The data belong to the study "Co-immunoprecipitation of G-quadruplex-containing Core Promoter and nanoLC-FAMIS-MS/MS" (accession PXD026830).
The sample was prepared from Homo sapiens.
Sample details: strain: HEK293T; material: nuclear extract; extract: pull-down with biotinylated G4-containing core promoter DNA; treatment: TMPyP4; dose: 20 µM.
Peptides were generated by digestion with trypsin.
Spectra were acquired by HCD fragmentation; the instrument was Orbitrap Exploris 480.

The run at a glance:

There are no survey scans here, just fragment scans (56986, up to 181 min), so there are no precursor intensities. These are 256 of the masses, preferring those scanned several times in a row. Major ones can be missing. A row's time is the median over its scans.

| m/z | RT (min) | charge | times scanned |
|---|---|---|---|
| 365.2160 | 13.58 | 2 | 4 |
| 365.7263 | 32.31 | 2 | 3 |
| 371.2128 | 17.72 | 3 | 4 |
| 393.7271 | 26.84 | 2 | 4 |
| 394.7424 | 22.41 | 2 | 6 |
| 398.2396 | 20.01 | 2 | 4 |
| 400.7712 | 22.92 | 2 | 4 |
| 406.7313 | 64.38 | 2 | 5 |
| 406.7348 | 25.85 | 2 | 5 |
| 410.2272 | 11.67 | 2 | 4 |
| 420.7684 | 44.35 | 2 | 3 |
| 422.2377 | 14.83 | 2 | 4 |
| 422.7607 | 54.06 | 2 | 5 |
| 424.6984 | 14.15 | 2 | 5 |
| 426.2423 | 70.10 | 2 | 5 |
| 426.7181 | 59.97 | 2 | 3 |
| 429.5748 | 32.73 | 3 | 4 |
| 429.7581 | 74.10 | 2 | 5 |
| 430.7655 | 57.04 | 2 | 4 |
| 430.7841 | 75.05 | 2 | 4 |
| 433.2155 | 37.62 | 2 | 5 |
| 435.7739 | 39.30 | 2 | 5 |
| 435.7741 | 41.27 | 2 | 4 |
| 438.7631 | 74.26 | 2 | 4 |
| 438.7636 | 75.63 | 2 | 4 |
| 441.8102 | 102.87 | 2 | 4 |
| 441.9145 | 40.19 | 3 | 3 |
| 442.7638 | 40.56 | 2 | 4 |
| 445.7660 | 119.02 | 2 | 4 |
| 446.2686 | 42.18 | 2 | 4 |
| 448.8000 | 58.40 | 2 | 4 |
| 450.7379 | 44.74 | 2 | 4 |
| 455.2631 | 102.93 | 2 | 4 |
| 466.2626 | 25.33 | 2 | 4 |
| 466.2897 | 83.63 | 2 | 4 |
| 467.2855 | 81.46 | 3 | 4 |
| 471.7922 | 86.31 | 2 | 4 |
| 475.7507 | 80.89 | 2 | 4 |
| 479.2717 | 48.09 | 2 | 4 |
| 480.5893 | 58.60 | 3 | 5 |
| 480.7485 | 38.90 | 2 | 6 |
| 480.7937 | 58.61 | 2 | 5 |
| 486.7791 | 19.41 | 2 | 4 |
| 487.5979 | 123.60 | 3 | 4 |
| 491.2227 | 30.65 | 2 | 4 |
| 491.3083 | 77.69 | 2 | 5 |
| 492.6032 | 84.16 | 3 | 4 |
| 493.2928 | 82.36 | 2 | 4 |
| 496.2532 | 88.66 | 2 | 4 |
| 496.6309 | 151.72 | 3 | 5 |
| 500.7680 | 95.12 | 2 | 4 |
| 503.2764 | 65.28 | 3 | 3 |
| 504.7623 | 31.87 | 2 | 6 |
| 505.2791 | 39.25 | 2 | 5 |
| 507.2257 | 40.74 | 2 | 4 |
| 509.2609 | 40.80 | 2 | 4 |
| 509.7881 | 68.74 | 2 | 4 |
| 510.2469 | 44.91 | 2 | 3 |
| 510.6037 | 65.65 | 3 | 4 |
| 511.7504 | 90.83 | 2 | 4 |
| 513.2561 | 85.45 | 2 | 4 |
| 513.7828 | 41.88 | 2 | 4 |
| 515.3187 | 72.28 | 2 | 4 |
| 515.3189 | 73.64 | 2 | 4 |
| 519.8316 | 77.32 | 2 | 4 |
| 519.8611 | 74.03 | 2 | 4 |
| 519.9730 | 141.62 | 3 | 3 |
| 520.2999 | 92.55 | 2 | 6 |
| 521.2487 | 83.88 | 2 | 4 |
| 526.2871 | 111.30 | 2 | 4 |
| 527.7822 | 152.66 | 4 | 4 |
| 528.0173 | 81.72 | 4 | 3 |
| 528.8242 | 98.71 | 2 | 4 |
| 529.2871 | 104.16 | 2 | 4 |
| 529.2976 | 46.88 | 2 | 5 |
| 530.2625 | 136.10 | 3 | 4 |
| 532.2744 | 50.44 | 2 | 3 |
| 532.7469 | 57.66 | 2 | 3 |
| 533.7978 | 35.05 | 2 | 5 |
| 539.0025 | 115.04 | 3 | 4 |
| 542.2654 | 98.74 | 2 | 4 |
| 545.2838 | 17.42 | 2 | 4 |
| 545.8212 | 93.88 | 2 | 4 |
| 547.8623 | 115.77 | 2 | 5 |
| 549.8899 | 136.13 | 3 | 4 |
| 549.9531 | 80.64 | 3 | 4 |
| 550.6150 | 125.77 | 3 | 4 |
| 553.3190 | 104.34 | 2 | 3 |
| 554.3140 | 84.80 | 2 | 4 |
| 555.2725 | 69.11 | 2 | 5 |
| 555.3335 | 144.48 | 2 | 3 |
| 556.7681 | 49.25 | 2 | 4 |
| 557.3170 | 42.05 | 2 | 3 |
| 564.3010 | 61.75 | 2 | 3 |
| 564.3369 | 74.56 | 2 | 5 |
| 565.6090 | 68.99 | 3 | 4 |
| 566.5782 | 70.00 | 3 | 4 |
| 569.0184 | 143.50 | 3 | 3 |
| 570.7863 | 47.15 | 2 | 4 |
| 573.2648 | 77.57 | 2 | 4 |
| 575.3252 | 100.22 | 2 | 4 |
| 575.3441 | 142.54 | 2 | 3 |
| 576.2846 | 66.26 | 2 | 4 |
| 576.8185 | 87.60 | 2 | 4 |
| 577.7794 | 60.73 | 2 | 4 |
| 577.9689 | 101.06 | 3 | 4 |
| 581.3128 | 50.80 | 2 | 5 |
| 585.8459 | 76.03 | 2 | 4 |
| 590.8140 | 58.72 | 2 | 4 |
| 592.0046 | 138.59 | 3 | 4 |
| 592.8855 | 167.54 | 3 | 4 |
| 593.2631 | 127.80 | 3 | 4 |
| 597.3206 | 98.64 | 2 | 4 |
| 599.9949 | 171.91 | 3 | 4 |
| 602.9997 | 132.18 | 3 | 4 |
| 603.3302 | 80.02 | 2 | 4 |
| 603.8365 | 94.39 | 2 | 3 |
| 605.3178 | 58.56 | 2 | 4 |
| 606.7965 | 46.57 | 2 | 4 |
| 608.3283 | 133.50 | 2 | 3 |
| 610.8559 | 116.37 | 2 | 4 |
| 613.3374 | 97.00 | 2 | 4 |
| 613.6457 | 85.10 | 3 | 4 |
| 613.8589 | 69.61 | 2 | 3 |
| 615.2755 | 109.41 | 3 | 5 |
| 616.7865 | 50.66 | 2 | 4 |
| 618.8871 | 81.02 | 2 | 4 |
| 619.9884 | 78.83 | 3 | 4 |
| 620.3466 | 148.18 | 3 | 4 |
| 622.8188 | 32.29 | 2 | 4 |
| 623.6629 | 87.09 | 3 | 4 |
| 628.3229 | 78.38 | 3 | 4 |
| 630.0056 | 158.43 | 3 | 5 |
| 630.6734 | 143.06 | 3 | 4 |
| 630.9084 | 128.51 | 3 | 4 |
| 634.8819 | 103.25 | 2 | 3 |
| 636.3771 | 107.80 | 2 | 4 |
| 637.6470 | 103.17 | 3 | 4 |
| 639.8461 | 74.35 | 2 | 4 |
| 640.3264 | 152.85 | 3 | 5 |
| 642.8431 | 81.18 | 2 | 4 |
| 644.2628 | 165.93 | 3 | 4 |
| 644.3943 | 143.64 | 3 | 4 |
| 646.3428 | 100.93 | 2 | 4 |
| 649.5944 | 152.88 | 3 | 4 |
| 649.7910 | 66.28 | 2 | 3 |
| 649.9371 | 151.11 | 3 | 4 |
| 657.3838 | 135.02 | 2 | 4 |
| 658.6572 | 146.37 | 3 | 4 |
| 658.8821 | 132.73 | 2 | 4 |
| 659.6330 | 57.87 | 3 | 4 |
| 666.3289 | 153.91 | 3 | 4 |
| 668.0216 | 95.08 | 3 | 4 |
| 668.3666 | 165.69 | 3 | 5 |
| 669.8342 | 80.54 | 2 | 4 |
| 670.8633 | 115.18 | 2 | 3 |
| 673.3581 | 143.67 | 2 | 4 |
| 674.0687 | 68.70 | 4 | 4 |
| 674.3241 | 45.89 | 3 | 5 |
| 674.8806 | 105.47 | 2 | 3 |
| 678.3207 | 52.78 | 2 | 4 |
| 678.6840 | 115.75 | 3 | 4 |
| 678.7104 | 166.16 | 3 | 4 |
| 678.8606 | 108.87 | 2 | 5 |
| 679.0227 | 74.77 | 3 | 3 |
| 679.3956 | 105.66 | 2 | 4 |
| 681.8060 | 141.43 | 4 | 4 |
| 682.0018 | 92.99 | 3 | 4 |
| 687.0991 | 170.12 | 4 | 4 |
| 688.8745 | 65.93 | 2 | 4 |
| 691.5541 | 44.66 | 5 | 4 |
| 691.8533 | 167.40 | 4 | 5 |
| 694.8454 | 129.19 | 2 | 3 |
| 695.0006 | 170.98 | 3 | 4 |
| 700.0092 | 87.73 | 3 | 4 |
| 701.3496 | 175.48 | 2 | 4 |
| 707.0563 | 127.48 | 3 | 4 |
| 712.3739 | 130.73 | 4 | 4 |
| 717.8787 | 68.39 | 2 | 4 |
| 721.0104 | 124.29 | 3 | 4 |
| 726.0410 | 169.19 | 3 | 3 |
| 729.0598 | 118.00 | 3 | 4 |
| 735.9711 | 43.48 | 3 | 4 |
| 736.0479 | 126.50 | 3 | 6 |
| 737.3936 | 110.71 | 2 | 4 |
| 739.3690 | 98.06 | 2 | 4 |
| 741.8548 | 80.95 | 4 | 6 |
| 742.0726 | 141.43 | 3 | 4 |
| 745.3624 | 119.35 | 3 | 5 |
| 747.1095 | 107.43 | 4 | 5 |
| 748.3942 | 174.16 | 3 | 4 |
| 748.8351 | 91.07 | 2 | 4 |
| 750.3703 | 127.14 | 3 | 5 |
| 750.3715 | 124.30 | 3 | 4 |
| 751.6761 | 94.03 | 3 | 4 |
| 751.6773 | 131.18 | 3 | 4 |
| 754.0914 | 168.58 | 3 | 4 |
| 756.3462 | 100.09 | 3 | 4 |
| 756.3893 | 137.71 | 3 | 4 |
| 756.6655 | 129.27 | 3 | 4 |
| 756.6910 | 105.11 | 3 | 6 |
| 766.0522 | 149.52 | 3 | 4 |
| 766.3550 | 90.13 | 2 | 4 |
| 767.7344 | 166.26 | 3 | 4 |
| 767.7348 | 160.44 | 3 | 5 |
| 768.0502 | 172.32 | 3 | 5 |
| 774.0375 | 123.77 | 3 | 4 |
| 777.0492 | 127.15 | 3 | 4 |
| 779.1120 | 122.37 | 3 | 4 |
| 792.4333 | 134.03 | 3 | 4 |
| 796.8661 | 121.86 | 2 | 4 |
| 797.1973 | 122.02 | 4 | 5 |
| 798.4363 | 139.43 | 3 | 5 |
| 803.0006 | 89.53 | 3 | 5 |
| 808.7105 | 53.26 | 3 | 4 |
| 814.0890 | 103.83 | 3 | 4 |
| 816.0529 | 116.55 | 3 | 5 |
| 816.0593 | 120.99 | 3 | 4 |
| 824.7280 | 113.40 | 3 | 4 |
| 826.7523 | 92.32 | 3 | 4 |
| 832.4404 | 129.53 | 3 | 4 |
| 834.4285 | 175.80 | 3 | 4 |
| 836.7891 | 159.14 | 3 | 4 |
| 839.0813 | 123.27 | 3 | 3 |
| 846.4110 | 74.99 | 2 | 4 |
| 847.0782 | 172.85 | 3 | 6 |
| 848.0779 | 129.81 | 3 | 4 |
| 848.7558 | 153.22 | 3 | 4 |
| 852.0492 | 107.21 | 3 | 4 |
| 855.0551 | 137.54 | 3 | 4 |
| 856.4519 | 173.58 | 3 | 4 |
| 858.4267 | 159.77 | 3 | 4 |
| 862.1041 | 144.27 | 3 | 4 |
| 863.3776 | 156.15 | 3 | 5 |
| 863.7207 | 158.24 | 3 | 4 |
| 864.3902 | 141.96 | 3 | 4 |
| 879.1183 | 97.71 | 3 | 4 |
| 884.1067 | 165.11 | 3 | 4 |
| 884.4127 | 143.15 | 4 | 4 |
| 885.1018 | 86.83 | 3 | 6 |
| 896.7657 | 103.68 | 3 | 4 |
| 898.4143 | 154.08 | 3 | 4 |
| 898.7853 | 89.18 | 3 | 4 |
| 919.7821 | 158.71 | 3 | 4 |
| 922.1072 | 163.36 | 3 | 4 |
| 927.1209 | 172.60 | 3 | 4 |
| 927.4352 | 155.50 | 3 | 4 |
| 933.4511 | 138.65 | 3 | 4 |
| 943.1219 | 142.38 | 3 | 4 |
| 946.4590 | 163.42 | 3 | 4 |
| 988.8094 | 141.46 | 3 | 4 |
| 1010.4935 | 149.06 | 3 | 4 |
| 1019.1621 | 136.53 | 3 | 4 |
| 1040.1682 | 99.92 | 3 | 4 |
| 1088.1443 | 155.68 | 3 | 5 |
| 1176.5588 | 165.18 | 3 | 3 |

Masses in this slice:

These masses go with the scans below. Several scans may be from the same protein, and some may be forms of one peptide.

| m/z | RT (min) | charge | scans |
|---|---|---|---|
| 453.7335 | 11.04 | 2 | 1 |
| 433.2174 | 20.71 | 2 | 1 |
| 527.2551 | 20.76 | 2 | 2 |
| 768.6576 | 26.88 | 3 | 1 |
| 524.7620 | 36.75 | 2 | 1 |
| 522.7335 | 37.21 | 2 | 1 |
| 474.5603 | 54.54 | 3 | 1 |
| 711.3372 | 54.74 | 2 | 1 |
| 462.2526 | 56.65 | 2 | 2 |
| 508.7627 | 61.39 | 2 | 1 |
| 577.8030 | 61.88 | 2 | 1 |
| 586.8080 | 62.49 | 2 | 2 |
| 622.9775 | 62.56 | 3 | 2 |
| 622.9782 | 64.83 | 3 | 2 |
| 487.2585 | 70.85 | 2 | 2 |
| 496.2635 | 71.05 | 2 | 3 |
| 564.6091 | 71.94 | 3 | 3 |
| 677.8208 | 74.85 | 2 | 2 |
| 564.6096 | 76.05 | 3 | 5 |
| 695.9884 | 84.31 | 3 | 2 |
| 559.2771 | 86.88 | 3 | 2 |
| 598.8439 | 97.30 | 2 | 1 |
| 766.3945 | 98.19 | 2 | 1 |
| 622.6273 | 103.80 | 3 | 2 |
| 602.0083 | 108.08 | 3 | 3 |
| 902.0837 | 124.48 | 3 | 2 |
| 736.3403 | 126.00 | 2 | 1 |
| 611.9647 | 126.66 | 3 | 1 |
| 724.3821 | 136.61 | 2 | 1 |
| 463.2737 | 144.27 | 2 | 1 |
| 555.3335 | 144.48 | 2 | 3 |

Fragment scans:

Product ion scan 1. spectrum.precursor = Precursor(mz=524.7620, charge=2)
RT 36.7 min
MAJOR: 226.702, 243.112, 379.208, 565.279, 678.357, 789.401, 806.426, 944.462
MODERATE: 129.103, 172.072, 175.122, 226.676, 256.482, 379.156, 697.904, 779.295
Labelled peaks: 172.072 = b2 | 175.122 = y1 | 243.112 = b3 | 379.208 = y3 | 565.279 = y5 | 678.357 = y6 | 789.401 = y7-NH3 | 806.426 = y7
Suggested sequence: NGAQIADGFR (almost certain, 99%)
Protein: RNA-binding protein 34 (RBM34, P42696)

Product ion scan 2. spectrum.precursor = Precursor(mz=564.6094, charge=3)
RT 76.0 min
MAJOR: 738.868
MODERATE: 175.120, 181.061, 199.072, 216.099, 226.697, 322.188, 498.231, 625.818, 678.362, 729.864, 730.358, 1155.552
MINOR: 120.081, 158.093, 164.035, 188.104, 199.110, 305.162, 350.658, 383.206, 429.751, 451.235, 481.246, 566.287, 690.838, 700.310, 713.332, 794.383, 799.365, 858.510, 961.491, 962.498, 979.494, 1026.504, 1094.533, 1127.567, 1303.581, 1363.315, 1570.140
Labelled peaks: 120.081 = Imm-F | 158.093 = y1-NH3 | 175.120 = y1 | 188.104 = a2 | 199.072 = b2-NH3 | 216.099 = b2 | 305.162 = y2-NH3 | 322.188 = y2 | 383.206 = int(PER) | 451.235 = y3 | 481.246 = y7-H2O(2+) | 498.231 = int(PERD) | 625.818 = y9(2+) | 678.362 = y5 | 700.310 = int(PERDW[+15.9949]) | 713.332 = b6 | 729.864 = y11-H2O(2+) | 730.358 = y11-NH3(2+) | 738.868 = y11(2+) | 794.383 = y12-NH3(2+) | 961.491 = y7-H2O | 962.498 = y7-H2O iso1 | 979.494 = y7 | 1094.533 = y8 | 1127.567 = b9
Suggested sequence: SQPERDW[+15.9949]VLNEFR (more likely than not, 75%)
Protein: Probable ATP-dependent RNA helicase DDX17 (DDX17, Q92841), if the peptide is right

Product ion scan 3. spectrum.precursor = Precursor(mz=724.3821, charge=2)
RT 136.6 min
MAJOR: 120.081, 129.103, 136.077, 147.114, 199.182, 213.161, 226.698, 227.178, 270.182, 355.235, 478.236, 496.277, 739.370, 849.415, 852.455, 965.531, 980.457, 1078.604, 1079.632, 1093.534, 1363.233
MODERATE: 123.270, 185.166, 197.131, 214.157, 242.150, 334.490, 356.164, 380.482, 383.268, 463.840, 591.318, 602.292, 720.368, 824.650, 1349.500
Labelled peaks: 129.103 = y1-H2O | 147.114 = y1 | 199.182 = a2 | 227.178 = b2 | 355.235 = b3 | 478.236 = y4 | 591.318 = y5 | 602.292 = y10-H2O(2+) | 720.368 = y6 | 849.415 = y7 | 980.457 = y8 | 1093.534 = y9
Suggested sequence: LIQLMEEIMAEK (almost certain, 99%)
Protein: Probable ATP-dependent RNA helicase DDX17 (DDX17, Q92841)
Apparently also in the isolation window: VGLVLLLQDYSVK (2+), giving 270.182 = b3 | 496.277 = y4 | 739.370 = y6 | 852.455 = y7

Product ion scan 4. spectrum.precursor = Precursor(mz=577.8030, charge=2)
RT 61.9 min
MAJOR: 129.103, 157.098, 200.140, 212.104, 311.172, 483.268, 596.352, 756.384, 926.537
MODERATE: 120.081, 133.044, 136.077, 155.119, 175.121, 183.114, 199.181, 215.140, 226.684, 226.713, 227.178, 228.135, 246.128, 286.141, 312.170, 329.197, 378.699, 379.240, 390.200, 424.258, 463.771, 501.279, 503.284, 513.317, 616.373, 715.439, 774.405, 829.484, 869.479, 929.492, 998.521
Labelled peaks: none
Suggested sequence: no reliable match

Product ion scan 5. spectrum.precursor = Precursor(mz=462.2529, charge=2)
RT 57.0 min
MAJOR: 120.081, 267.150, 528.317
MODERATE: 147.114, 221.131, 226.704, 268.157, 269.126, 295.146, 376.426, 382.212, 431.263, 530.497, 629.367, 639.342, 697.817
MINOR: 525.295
Labelled peaks: 120.081 = Imm-F | 147.114 = y1 | 267.150 = a2 | 269.126 = int(PGN) | 295.146 = b2 | 382.212 = int(PGNL) | 431.263 = y4 | 528.317 = y5 | 629.367 = y6
Suggested sequence: FFTPGNLK (almost certain, 98%)
Protein: Probable ATP-dependent RNA helicase DDX17 (DDX17, Q92841)

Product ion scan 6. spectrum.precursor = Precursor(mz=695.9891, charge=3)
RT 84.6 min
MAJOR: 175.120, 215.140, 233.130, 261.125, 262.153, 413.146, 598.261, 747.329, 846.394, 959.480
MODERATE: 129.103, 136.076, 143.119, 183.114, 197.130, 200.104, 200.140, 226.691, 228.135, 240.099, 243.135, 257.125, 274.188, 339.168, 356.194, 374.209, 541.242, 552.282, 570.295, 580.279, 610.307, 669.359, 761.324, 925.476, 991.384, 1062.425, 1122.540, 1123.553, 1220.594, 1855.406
Labelled peaks: 136.076 = Imm-Y | 175.120 = y1 | 200.104 = int(AQ) | 200.140 = int(QV-CO) | 215.140 = a2 | 228.135 = int(QV) | 243.135 = b2 | 257.125 = int(QQ) | 262.153 = y2 | 356.194 = int(QQV) | 413.146 = y3 | 541.242 = y4 | 552.282 = b5-H2O | 570.295 = b5 | 598.261 = y5 | 669.359 = b6 | 761.324 = y6 | 925.476 = b8 | 991.384 = y8 | 1062.425 = y9
Suggested sequence: ELAQQVQQVADDYGKC[+47.9847]SR (highly likely, 85%)
Protein: Probable ATP-dependent RNA helicase DDX17 (DDX17, Q92841)

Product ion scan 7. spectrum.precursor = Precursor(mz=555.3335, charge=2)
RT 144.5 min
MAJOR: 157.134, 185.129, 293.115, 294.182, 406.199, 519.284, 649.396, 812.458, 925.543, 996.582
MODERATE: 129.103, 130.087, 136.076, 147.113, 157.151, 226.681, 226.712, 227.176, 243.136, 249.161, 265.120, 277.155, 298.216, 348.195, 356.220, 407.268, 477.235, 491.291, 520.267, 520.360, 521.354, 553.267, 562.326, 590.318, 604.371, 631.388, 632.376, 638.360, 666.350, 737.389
Labelled peaks: 129.103 = y1-H2O | 130.087 = y1-NH3 | 136.076 = Imm-Y | 147.113 = y1 | 157.134 = a2 | 185.129 = b2 | 227.176 = int(LL) | 243.136 = int(EL) | 265.120 = int(YE-CO) | 277.155 = y2-NH3 | 293.115 = int(YE) | 294.182 = y2 | 298.216 = b3 | 348.195 = int(AIY) | 356.220 = int(ELL) | 406.199 = int(IYE) | 407.268 = y3 | 477.235 = int(AIYE) | 519.284 = int(IYEL) | 562.326 = a5 | 590.318 = b5 | 631.388 = y5-H2O | 649.396 = y5 | 812.458 = y6 | 925.543 = y7 | 996.582 = y8
Suggested sequence: IAIYELLFK (almost certain, 99%)
Protein: Small ribosomal subunit protein eS10 (RPS10, P46783)

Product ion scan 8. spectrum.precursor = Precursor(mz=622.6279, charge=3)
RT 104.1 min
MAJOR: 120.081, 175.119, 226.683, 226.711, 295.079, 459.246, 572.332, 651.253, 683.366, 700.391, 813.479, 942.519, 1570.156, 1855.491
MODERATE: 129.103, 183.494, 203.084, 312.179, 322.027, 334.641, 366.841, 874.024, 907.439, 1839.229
Labelled peaks: 120.081 = Imm-F | 175.119 = y1 | 295.079 = b2 | 312.179 = y2 | 459.246 = y3 | 572.332 = y4 | 651.253 = b5 | 683.366 = y5-NH3 | 700.391 = y5 | 813.479 = y6 | 942.519 = y7
Suggested sequence: M[+15.9949]M[+15.9949]LDQC[+57.0215]LELQLFHR (almost certain, 99%)
Protein: Spectrin alpha chain, non-erythrocytic 1 (SPTAN1, Q13813)

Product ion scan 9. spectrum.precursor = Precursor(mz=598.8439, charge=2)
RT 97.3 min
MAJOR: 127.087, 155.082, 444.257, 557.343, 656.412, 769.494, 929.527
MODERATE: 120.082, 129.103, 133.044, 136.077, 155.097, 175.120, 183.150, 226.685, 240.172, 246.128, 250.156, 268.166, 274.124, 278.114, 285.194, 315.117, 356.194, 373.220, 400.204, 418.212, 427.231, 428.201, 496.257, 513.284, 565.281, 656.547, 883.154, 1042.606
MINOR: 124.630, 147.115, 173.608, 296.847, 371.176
Labelled peaks: 127.087 = a2 | 133.044 = Imm-C(cam) | 155.082 = b2 | 175.120 = y1 | 240.172 = a3 | 246.128 = int(IC[+57.0215]-CO) | 250.156 = b3-H2O | 268.166 = b3 | 274.124 = int(IC[+57.0215]) | 356.194 = y3-NH3 | 371.176 = int(PIC[+57.0215]) | 373.220 = y3 | 400.204 = a4 | 427.231 = y4-NH3 | 428.201 = b4 | 444.257 = y4 | 557.343 = y5 | 656.412 = y6 | 769.494 = y7 | 929.527 = y8 | 1042.606 = y9
Suggested sequence: GPIC[+57.0215]LVLAPTR (almost certain, 99%)
Protein: Probable ATP-dependent RNA helicase DDX17 (DDX17, Q92841) (or a close relative)

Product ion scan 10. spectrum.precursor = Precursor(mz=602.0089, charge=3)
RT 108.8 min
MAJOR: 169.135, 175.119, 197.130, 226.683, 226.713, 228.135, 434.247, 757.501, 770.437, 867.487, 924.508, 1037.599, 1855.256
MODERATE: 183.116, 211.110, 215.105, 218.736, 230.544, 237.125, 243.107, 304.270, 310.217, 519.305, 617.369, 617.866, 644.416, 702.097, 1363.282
Labelled peaks: 175.119 = y1 | 228.135 = int(GGL) | 310.217 = int(LPV) | 434.247 = b8(2+) | 519.305 = b10(2+) | 617.369 = b12(2+) | 617.866 = b12(2+) iso1 | 867.487 = b8 | 924.508 = b9 | 1037.599 = b10
Suggested sequence: LGPTRERGGLPVIEGPR (highly likely, 90%)
Protein: Peripheral-type benzodiazepine receptor-associated protein 1 (TSPOAP1, O95153)

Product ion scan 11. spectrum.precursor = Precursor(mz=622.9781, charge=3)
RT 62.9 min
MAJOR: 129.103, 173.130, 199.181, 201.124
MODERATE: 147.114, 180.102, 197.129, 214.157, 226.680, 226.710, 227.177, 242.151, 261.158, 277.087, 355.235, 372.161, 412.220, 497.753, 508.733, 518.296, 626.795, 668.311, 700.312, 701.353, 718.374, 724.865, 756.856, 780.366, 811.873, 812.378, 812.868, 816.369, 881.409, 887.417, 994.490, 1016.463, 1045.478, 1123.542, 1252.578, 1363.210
Compared with scan 3, this peptide measures about 419.16 Da heavier. Shared peaks include scan 3's b2, b3 and y1.
Labelled peaks: 129.103 = y1-H2O | 147.114 = y1 | 199.181 = a2 | 214.157 = int(IQ-CO) | 227.177 = b2 | 242.151 = int(IQ) | 261.158 = y2 | 277.087 = int(M[+15.9949]E) | 355.235 = b3 | 497.753 = y8(2+) | 518.296 = y4 | 626.795 = y10(2+) | 668.311 = y11-CH4SO(2+) | 700.312 = y11(2+) | 701.353 = y6-NH3 | 718.374 = y6 | 756.856 = y12(2+) | 811.873 = y13-H2O(2+) | 812.378 = y13-NH3(2+) | 881.409 = y7 | 994.490 = y8 | 1123.542 = y9 | 1252.578 = y10
Suggested sequence: LIQLM[+15.9949]EEIM[+31.9898]AEKENK (highly likely, 90%)
Protein: Probable ATP-dependent RNA helicase DDX17 (DDX17, Q92841)

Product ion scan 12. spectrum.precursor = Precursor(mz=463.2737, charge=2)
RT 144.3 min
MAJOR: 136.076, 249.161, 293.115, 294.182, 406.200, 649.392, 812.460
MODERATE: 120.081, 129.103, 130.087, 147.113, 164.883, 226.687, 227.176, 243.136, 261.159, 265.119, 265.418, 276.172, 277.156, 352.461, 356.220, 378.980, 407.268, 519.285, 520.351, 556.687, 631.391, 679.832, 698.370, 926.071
Compared with scan 7, the neutral mass is about 184.12 Da lighter. The peaks in common include that scan's y1, y2, y3, y5 and y6. Shifted by that mass: that scan's b5 to 406.200 (b3 here).
Labelled peaks: 120.081 = Imm-F | 129.103 = y1-H2O | 130.087 = y1-NH3 | 136.076 = Imm-Y | 147.113 = y1 | 227.176 = int(LL) | 243.136 = int(EL) | 249.161 = a2 | 261.159 = int(LF) | 265.119 = int(YE-CO) | 276.172 = y2-H2O | 277.156 = b2 | 293.115 = int(YE) | 294.182 = y2 | 356.220 = int(ELL) | 406.200 = b3 | 407.268 = y3 | 519.285 = b4 | 520.351 = y4 | 649.392 = y5 | 812.460 = y6
Suggested sequence: IYELLFK (almost certain, 99%)
Protein: Small ribosomal subunit protein eS10 (RPS10, P46783)

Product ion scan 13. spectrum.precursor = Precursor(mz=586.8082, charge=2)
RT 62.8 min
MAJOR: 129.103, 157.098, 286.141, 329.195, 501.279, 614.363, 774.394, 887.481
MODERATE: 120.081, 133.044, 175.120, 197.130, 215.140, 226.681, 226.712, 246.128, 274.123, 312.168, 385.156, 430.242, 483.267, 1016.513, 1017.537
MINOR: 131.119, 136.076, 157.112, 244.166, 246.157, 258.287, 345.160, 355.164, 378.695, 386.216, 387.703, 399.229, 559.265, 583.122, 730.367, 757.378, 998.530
Labelled peaks: 129.103 = a2 | 133.044 = Imm-C(cam) | 157.098 = b2 | 175.120 = y1 | 246.128 = int(IC[+57.0215]-CO) | 274.123 = int(IC[+57.0215]) | 286.141 = b3 | 312.168 = y3-NH3 | 329.195 = y3 | 345.160 = int(C[+57.0215]IA) | 378.695 = y7-H2O(2+) | 387.703 = y7(2+) | 399.229 = b4 | 430.242 = y4 | 483.267 = y5-H2O | 501.279 = y5 | 614.363 = y6 | 774.394 = y7 | 887.481 = y8 | 1016.513 = y9
Suggested sequence: GVEIC[+57.0215]IATPGR (almost certain, 99%)
Protein: Probable ATP-dependent RNA helicase DDX17 (DDX17, Q92841) (or a close relative)

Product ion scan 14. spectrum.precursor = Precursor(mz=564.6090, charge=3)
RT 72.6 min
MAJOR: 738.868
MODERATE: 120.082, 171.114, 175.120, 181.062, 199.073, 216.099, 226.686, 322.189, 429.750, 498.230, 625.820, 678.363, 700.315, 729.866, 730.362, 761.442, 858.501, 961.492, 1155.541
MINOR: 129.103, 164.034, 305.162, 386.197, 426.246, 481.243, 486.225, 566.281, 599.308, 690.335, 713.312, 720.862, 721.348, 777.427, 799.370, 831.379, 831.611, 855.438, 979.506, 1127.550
Labelled peaks: 120.082 = Imm-F | 175.120 = y1 | 199.073 = b2-NH3 | 216.099 = b2 | 305.162 = y2-NH3 | 322.189 = y2 | 481.243 = y7-H2O(2+) | 498.230 = int(PERD) | 625.820 = y9(2+) | 678.363 = y5 | 690.335 = y10(2+) | 729.866 = y11-H2O(2+) | 730.362 = y11-NH3(2+) | 738.868 = y11(2+) | 777.427 = y6 | 961.492 = y7-H2O | 979.506 = y7 | 1127.550 = b9
Suggested sequence: SQPERDW[+15.9949]VLNEFR (highly likely, 90%)
Protein: Probable ATP-dependent RNA helicase DDX17 (DDX17, Q92841)

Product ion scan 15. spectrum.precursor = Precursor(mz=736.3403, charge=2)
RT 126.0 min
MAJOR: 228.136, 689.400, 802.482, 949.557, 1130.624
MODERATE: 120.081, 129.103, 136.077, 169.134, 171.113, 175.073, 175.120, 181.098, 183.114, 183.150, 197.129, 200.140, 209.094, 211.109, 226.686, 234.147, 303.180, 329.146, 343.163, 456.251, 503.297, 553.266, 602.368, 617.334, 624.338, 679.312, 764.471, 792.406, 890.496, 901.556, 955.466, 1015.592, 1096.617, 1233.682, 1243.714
Labelled peaks: none
Suggested sequence: no confident match

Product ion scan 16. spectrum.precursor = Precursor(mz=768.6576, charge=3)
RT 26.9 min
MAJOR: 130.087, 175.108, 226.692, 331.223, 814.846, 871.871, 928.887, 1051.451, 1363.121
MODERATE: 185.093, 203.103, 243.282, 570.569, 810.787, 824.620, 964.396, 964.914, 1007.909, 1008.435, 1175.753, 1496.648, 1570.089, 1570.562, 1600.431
Labelled peaks: 175.108 = a2 | 185.093 = b2-H2O | 203.103 = b2 | 331.223 = y2 | 814.846 = y12(2+) | 871.871 = y13(2+) | 928.887 = y14(2+) | 964.396 = y15(2+) | 1007.909 = y16(2+) | 1051.451 = y17(2+)
Suggested sequence: TTSSANNPNLM[+31.9898]YQDEC[+57.0215]DRR (less likely, 35%)
Protein: Probable ATP-dependent RNA helicase DDX17 (DDX17, Q92841), if the peptide is right

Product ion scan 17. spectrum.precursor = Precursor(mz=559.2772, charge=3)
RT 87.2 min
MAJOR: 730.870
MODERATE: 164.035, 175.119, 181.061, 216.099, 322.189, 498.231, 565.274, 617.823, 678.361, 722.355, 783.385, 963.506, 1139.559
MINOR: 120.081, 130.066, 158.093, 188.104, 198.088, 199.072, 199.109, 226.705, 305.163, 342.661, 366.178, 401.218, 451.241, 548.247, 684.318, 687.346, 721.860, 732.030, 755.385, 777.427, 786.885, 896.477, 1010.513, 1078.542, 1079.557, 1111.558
Relative to scan 14, the neutral mass is about 16.00 Da lighter. Recurring here: that scan's b2, y1, y2, y5 and y6. Shifted by that mass, divided by the ion's charge: scan 14's b9 to 1111.558, y7 to 963.506, y9(2+) to 617.823, y11(2+) to 730.870.
Labelled peaks: 120.081 = Imm-F | 158.093 = y1-NH3 | 175.119 = y1 | 188.104 = a2 | 198.088 = b2-H2O | 199.072 = b2-NH3 | 216.099 = b2 | 305.163 = y2-NH3 | 322.189 = y2 | 498.231 = int(PERD) | 548.247 = y4-NH3 | 565.274 = y4 | 617.823 = y9(2+) | 678.361 = y5 | 721.860 = y11-H2O(2+) | 722.355 = y11-NH3(2+) | 730.870 = y11(2+) | 777.427 = y6 | 783.385 = int(PERDWV) | 963.506 = y7 | 1078.542 = y8 | 1111.558 = b9
Suggested sequence: SQPERDWVLNEFR (almost certain, 99%)
Protein: Probable ATP-dependent RNA helicase DDX17 (DDX17, Q92841)

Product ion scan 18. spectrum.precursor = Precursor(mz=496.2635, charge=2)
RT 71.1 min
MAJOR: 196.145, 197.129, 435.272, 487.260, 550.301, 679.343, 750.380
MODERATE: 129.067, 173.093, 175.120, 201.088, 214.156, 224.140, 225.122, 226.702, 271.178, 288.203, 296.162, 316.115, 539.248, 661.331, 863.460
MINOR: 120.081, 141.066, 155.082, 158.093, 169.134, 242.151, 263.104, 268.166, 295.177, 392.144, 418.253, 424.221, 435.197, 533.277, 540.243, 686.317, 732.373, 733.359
Labelled peaks: 120.081 = Imm-F | 158.093 = y1-NH3 | 173.093 = int(AE-CO) | 175.120 = y1 | 201.088 = int(AE) | 214.156 = a2 | 224.140 = b2-H2O | 225.122 = b2-NH3 | 242.151 = b2 | 263.104 = int(DF) | 271.178 = y2-NH3 | 288.203 = y2 | 295.177 = b3-H2O | 296.162 = b3-NH3 | 316.115 = int(AED) | 392.144 = int(EDF) | 424.221 = b4-H2O | 435.272 = y3 | 487.260 = prec-H2O(2+) | 533.277 = y4-NH3 | 539.248 = b5-H2O | 550.301 = y4 | 661.331 = y5-H2O | 679.343 = y5 | 686.317 = b6-H2O | 732.373 = y6-H2O | 733.359 = y6-NH3 | 750.380 = y6 | 863.460 = y7
Suggested sequence: QLAEDFLR (almost certain, 99%)
Protein: Probable ATP-dependent RNA helicase DDX17 (DDX17, Q92841)

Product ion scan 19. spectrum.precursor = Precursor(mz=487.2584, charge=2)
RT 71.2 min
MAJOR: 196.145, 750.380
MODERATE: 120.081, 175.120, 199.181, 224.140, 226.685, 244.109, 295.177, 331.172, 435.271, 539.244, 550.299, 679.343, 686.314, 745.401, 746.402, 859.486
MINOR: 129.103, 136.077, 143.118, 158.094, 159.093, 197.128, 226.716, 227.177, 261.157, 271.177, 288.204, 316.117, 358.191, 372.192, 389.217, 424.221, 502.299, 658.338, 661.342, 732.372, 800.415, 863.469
Labelled peaks: none
Suggested sequence: no reliable match

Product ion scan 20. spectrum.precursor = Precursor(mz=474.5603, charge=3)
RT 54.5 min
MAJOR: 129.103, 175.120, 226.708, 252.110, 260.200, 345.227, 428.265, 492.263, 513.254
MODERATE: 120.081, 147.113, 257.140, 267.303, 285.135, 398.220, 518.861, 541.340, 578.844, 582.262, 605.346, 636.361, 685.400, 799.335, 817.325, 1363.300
Labelled peaks: 120.081 = Imm-F | 175.120 = y1 | 257.140 = a2 | 285.135 = b2 | 345.227 = y3 | 398.220 = b3 | 428.265 = y4-CH4SO | 492.263 = y4 | 513.254 = b4 | 605.346 = y5 | 685.400 = y7-CH4SO | 817.325 = b7
Suggested sequence: HFLDC[+57.0215]GSIM[+15.9949]AVR (almost certain, 99%)
Protein: RNA-binding protein 34 (RBM34, P42696)

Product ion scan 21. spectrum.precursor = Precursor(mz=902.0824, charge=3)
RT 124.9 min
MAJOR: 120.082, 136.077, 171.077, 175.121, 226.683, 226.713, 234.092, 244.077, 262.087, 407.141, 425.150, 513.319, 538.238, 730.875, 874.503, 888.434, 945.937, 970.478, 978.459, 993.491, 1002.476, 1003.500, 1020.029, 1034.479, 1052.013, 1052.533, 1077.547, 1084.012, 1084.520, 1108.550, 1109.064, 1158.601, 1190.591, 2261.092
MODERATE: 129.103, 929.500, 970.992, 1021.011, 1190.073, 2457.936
Labelled peaks: 120.082 = Imm-F | 136.077 = Imm-Y | 175.121 = y1 | 234.092 = a2 | 244.077 = b2-H2O | 262.087 = b2 | 407.141 = b3-H2O | 425.150 = b3 | 513.319 = y4 | 538.238 = b4 | 993.491 = y8 | 1034.479 = y17(2+) | 1052.013 = y18-CH4SO(2+) | 1084.012 = y18(2+) | 1084.520 = y18(2+) iso1
Suggested sequence: C[+57.0215]TYLVLDEADRM[+15.9949]LDM[+15.9949]GFEPQIR (highly likely, 90%)
Protein: Probable ATP-dependent RNA helicase DDX17 (DDX17, Q92841)

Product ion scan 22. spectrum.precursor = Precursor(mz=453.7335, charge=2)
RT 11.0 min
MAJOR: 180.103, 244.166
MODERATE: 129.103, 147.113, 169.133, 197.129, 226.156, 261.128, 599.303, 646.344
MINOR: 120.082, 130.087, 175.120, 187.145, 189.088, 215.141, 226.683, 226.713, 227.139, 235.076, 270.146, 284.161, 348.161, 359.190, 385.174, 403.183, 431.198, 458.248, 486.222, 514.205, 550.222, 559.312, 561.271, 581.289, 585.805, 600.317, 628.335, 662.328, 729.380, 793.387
Labelled peaks: 129.103 = y1-H2O | 130.087 = y1-NH3 | 147.113 = y1 | 189.088 = int(ST) | 197.129 = b2-CH4SO | 226.156 = y2-H2O | 227.139 = y2-NH3 | 235.076 = int(M[+15.9949]S) | 244.166 = y2 | 261.128 = b2 | 284.161 = b3-CH4SO | 348.161 = b3 | 359.190 = y3 | 403.183 = int(STVD) | 431.198 = b4-H2O | 559.312 = y5 | 599.303 = b6-CH4SO | 628.335 = y6-H2O | 646.344 = y6 | 729.380 = y7-CH4SO | 793.387 = y7
Suggested sequence: LM[+15.9949]STVDPK (almost certain, 99%)
Protein: Serine/arginine-rich splicing factor 11 (SRSF11, Q05519)

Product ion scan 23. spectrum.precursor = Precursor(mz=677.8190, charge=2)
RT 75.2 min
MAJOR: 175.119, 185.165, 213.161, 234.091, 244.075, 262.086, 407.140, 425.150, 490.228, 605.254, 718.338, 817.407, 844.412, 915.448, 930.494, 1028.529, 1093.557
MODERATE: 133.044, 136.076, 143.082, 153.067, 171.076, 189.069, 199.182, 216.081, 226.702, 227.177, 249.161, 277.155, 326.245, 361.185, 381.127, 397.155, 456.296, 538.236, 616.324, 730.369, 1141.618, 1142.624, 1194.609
Relative to scan 21, the neutral mass is about 1349.60 Da lighter. Shared peaks include scan 21's b2, b3, b4 and y1.
Labelled peaks: 133.044 = a1 | 136.076 = Imm-Y | 175.119 = y1 | 234.091 = a2 | 244.075 = b2-H2O | 249.161 = int(YL-CO) | 262.086 = b2 | 277.155 = int(YL) | 361.185 = y3 | 397.155 = a3 | 407.140 = b3-H2O | 425.150 = b3 | 490.228 = y4 | 538.236 = b4 | 605.254 = y5 | 718.338 = y6 | 817.407 = y7 | 930.494 = y8 | 1093.557 = y9 | 1194.609 = y10
Suggested sequence: C[+57.0215]TYLVLDEADR (almost certain, 99%)
Protein: Probable ATP-dependent RNA helicase DDX17 (DDX17, Q92841)
Apparently also in the isolation window: LVILANNC[+57.0215]PALR (2+), giving 213.161 = b2 | 326.245 = b3 | 456.296 = y4 | 616.324 = y5 | 730.369 = y6 | 844.412 = y7 | 915.448 = y8 | 1028.529 = y9 | 1141.618 = y10

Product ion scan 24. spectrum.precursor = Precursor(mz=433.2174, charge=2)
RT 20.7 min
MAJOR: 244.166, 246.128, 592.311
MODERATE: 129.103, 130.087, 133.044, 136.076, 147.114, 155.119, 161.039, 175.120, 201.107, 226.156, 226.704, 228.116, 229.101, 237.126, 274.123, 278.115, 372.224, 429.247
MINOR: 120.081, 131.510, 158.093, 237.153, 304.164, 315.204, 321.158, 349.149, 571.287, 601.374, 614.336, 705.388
Labelled peaks: 129.103 = y1-H2O | 130.087 = y1-NH3 | 133.044 = a1 | 136.076 = Imm-Y | 147.114 = y1 | 226.156 = y2-H2O | 244.166 = y2 | 246.128 = a2 | 274.123 = b2 | 278.115 = int(YGG) | 315.204 = y3 | 349.149 = int(YGGA) | 372.224 = y4 | 429.247 = y5 | 592.311 = y6
Suggested sequence: C[+57.0215]IYGGAPK (almost certain, 99%)
Protein: Probable ATP-dependent RNA helicase DDX17 (DDX17, Q92841) (or a close relative)

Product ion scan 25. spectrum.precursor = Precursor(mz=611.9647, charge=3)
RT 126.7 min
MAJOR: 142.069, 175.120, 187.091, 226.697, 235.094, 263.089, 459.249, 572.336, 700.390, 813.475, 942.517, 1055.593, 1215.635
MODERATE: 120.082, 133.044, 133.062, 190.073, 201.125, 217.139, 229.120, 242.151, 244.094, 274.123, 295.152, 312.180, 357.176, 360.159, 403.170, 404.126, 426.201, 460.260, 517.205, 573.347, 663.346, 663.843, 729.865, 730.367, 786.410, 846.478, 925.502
Against scan 8, the neutral mass is about 31.99 Da lighter. Recurring here: scan 8's y1, y2, y3, y4, y5, y6 and y7. Moved by the same mass: scan 8's b2 to 263.089.
Labelled peaks: 120.082 = Imm-F | 133.044 = Imm-C(cam) | 175.120 = y1 | 201.125 = int(LD-CO) | 229.120 = int(LD) | 235.094 = a2 | 242.151 = int(LQ) | 244.094 = int(DQ) | 263.089 = b2 | 274.123 = int(C[+57.0215]L) | 295.152 = y2-NH3 | 312.180 = y2 | 357.176 = int(LDQ) | 360.159 = int(MLD) | 403.170 = int(C[+57.0215]LE) | 404.126 = int(DQC[+57.0215]) | 459.249 = y3 | 572.336 = y4 | 663.346 = y10-H2O(2+) | 663.843 = y10-NH3(2+) | 700.390 = y5 | 729.865 = y11(2+) | 730.367 = y11(2+) iso1 | 786.410 = y12(2+) | 813.475 = y6 | 925.502 = y7-NH3 | 942.517 = y7 | 1055.593 = y8 | 1215.635 = y9
Suggested sequence: MMLDQC[+57.0215]LELQLFHR (almost certain, 99%)
Protein: Spectrin alpha chain, non-erythrocytic 1 (SPTAN1, Q13813)

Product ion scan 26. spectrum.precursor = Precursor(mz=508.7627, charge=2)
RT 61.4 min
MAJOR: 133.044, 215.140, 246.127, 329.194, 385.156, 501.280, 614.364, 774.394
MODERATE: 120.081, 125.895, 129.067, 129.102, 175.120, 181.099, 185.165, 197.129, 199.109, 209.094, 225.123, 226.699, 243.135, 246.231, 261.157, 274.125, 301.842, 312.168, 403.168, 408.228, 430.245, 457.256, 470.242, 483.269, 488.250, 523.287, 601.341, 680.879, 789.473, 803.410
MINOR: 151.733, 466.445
Relative to scan 13, this peptide measures about 156.09 Da lighter. Shared peaks include scan 13's y1, y3, y4, y5, y6 and y7. Shifted by that mass: that scan's b4 to 243.135 (b2 here).
Labelled peaks: 133.044 = Imm-C(cam) | 175.120 = y1 | 181.099 = int(TP-H2O) | 199.109 = int(TP) | 215.140 = a2 | 225.123 = b2-H2O | 243.135 = b2 | 246.127 = int(IC[+57.0215]-CO) | 274.125 = int(IC[+57.0215]) | 312.168 = y3-NH3 | 329.194 = y3 | 385.156 = b3-H2O | 403.168 = b3 | 430.245 = y4 | 483.269 = y5-H2O | 501.280 = y5 | 614.364 = y6 | 774.394 = y7
Suggested sequence: EIC[+57.0215]IATPGR (almost certain, 99%)
Protein: Probable ATP-dependent RNA helicase DDX17 (DDX17, Q92841) (or a close relative)

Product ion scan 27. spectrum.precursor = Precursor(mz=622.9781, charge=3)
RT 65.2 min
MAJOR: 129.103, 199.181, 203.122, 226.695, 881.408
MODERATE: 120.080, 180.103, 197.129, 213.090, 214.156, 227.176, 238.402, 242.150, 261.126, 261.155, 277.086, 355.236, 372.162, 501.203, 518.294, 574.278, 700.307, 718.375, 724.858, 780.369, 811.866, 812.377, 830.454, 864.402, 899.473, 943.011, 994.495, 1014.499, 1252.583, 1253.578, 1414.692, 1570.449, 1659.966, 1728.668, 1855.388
Same precursor as scan 11, but 2 min later. Recurring here: scan 11's b3, y2, y4, y6, y7, y8, y10 and y11(2+).
Labelled peaks: 129.103 = y1-H2O | 199.181 = a2 | 227.176 = b2 | 261.155 = y2 | 355.236 = b3 | 518.294 = y4 | 700.307 = y11(2+) | 718.375 = y6 | 811.866 = y13-H2O(2+) | 812.377 = y13-NH3(2+) | 881.408 = y7 | 994.495 = y8 | 1252.583 = y10 | 1253.578 = y10 iso1
Suggested sequence: LIQLM[+15.9949]EEIM[+31.9898]AEKENK (highly likely, 90%)
Protein: Probable ATP-dependent RNA helicase DDX17 (DDX17, Q92841)

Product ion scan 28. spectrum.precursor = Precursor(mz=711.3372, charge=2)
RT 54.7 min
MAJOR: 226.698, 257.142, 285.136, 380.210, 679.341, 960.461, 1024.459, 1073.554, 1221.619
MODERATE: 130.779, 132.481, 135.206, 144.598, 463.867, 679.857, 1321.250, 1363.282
Labelled peaks: 257.142 = a2 | 285.136 = b2 | 380.210 = b3-H2O | 679.341 = prec-CH4SO(2+) | 960.461 = y9-CH4SO | 1024.459 = y9
Suggested sequence: HFLDC[+57.0215]GSIM[+15.9949]AVR (about even, 60%)
Protein: RNA-binding protein 34 (RBM34, P42696), if the peptide is right

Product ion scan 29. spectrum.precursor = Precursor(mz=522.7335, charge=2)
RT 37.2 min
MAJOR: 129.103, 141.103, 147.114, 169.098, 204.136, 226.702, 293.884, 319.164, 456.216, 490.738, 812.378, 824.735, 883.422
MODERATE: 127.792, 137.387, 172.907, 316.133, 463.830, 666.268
Labelled peaks: 129.103 = y1-H2O | 141.103 = a2 | 147.114 = y1 | 169.098 = b2 | 316.133 = b3 | 319.164 = y3 | 490.738 = prec-CH4SO(2+) | 812.378 = y7-CH4SO | 883.422 = y8-CH4SO
Suggested sequence: PAM[+15.9949]C[+57.0215]IHGDK (almost certain, 99%)
Protein: Probable ATP-dependent RNA helicase DDX17 (DDX17, Q92841)

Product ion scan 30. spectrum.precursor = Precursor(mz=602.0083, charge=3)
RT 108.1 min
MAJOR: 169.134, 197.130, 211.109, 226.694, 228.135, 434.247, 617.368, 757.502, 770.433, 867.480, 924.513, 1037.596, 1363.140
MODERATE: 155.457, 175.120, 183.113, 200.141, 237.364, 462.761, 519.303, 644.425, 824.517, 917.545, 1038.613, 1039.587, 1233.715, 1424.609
The same precursor as scan 10. The peaks in common include that scan's b8, b8(2+), b9, b10, b10(2+), b12(2+) and y1.
Labelled peaks: 169.134 = int(PV-CO) | 175.120 = y1 | 197.130 = int(PV) | 228.135 = int(GGL) | 434.247 = b8(2+) | 462.761 = b9(2+) | 519.303 = b10(2+) | 617.368 = b12(2+) | 867.480 = b8 | 924.513 = b9 | 1037.596 = b10 | 1233.715 = b12
Suggested sequence: LGPTRERGGLPVIEGPR (highly likely, 90%)
Protein: Peripheral-type benzodiazepine receptor-associated protein 1 (TSPOAP1, O95153)

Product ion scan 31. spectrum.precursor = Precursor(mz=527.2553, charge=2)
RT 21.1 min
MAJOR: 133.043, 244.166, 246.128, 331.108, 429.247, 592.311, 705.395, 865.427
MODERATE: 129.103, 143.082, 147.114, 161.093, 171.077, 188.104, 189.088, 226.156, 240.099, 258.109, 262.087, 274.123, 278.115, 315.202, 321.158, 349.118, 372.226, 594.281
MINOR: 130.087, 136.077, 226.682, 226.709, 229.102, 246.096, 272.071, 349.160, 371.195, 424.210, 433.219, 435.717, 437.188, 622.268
Relative to scan 24, the neutral mass is about 188.08 Da heavier. Recurring here: scan 24's y1, y2, y3, y4, y5 and y6.
Labelled peaks: 129.103 = y1-H2O | 130.087 = y1-NH3 | 133.043 = Imm-C(cam) | 136.077 = Imm-Y | 147.114 = y1 | 161.093 = a2 | 171.077 = b2-H2O | 189.088 = b2 | 226.156 = y2-H2O | 244.166 = y2 | 246.128 = int(C[+57.0215]I-CO) | 262.087 = int(TC[+57.0215]) | 274.123 = int(C[+57.0215]I) | 278.115 = int(YGG) | 315.202 = y3 | 331.108 = b3-H2O | 349.118 = b3 | 372.226 = y4 | 429.247 = y5 | 433.219 = y8(2+) | 437.188 = int(C[+57.0215]IY) | 592.311 = y6 | 705.395 = y7 | 865.427 = y8
Suggested sequence: STC[+57.0215]IYGGAPK (almost certain, 99%)
Protein: Probable ATP-dependent RNA helicase DDX17 (DDX17, Q92841) (or a close relative)

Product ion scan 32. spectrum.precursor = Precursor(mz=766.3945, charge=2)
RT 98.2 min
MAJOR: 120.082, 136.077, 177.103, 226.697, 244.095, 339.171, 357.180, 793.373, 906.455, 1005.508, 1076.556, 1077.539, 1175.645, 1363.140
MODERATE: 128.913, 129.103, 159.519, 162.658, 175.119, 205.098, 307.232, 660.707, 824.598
Labelled peaks: 175.119 = y1 | 244.095 = b2 | 339.171 = b3-H2O | 357.180 = b3 | 793.373 = y7 | 906.455 = y8 | 1005.508 = y9 | 1076.556 = y10 | 1175.645 = y11
Suggested sequence: ENLVAVLC[+57.0215]SNGSIR (highly likely, 90%)
Protein: WD repeat-containing protein 89 (WDR89, Q96FK6)

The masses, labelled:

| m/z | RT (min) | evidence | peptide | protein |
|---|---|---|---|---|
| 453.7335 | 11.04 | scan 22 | LM[+15.9949]STVDPK | SRSF11 |
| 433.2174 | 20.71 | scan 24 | C[+57.0215]IYGGAPK | DDX17 (or a close relative) |
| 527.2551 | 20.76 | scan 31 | STC[+57.0215]IYGGAPK | DDX17 (or a close relative) |
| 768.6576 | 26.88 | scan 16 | TTSSANNPNLM[+31.9898]YQDEC[+57.0215]DRR (only a guess) | DDX17, if the peptide is right |
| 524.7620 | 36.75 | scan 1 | NGAQIADGFR | RBM34 |
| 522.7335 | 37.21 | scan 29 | PAM[+15.9949]C[+57.0215]IHGDK | DDX17 |
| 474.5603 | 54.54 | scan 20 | HFLDC[+57.0215]GSIM[+15.9949]AVR | RBM34 |
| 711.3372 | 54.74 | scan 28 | HFLDC[+57.0215]GSIM[+15.9949]AVR (uncertain) | RBM34, if the peptide is right |
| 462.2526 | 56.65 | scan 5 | FFTPGNLK | DDX17 |
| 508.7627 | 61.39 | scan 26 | EIC[+57.0215]IATPGR | DDX17 (or a close relative) |
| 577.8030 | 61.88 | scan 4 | no label | - |
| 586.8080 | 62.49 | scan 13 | GVEIC[+57.0215]IATPGR | DDX17 (or a close relative) |
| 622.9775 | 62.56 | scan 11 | LIQLM[+15.9949]EEIM[+31.9898]AEKENK | DDX17 |
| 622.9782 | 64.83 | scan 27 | LIQLM[+15.9949]EEIM[+31.9898]AEKENK | DDX17 |
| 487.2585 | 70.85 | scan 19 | no label | - |
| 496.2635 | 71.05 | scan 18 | QLAEDFLR | DDX17 |
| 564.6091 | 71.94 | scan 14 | SQPERDW[+15.9949]VLNEFR | DDX17 |
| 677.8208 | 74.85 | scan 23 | C[+57.0215]TYLVLDEADR | DDX17 |
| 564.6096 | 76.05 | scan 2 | SQPERDW[+15.9949]VLNEFR (uncertain) | DDX17, if the peptide is right |
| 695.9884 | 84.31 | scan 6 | ELAQQVQQVADDYGKC[+47.9847]SR | DDX17 |
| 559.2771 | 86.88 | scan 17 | SQPERDWVLNEFR | DDX17 |
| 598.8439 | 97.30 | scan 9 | GPIC[+57.0215]LVLAPTR | DDX17 (or a close relative) |
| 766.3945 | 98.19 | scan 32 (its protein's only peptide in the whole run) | ENLVAVLC[+57.0215]SNGSIR | WDR89 (rests on one peptide) |
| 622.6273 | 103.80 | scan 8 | M[+15.9949]M[+15.9949]LDQC[+57.0215]LELQLFHR | SPTAN1 |
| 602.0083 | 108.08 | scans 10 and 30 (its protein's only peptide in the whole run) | LGPTRERGGLPVIEGPR | TSPOAP1 (rests on one peptide) |
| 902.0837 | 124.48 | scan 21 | C[+57.0215]TYLVLDEADRM[+15.9949]LDM[+15.9949]GFEPQIR | DDX17 |
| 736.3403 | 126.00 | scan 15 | no label | - |
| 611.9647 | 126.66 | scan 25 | MMLDQC[+57.0215]LELQLFHR | SPTAN1 |
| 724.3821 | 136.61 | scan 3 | LIQLMEEIMAEK | DDX17 |
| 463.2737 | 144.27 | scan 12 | IYELLFK | RPS10 |
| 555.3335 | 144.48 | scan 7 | IAIYELLFK | RPS10 |

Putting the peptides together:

- Scans 1 and 20: 2 peptides of RNA-binding protein 34 (RBM34, P42696). These scans cover residues 263-272 and 306-317 of its 430 residues. Scan 28 may belong here too.
- Scans 3, 5, 6, 9, 11, 13, 14, 17, 18, 21, 23, 24, 26, 27, 29 and 31: 14 peptides of Probable ATP-dependent RNA helicase DDX17 (DDX17, Q92841). These scans cover residues 244-272, 275-284, 294-304, 319-340, 365-372, 406-420, 444-465 and 521-528 of its 729 residues. 5 of the peptides could also come from a close relative. Scans 2 and 16 may belong here too.
- Scans 7 and 12: 2 peptides of Small ribosomal subunit protein eS10 (RPS10, P46783). These scans cover residues 9-17 of its 165 residues.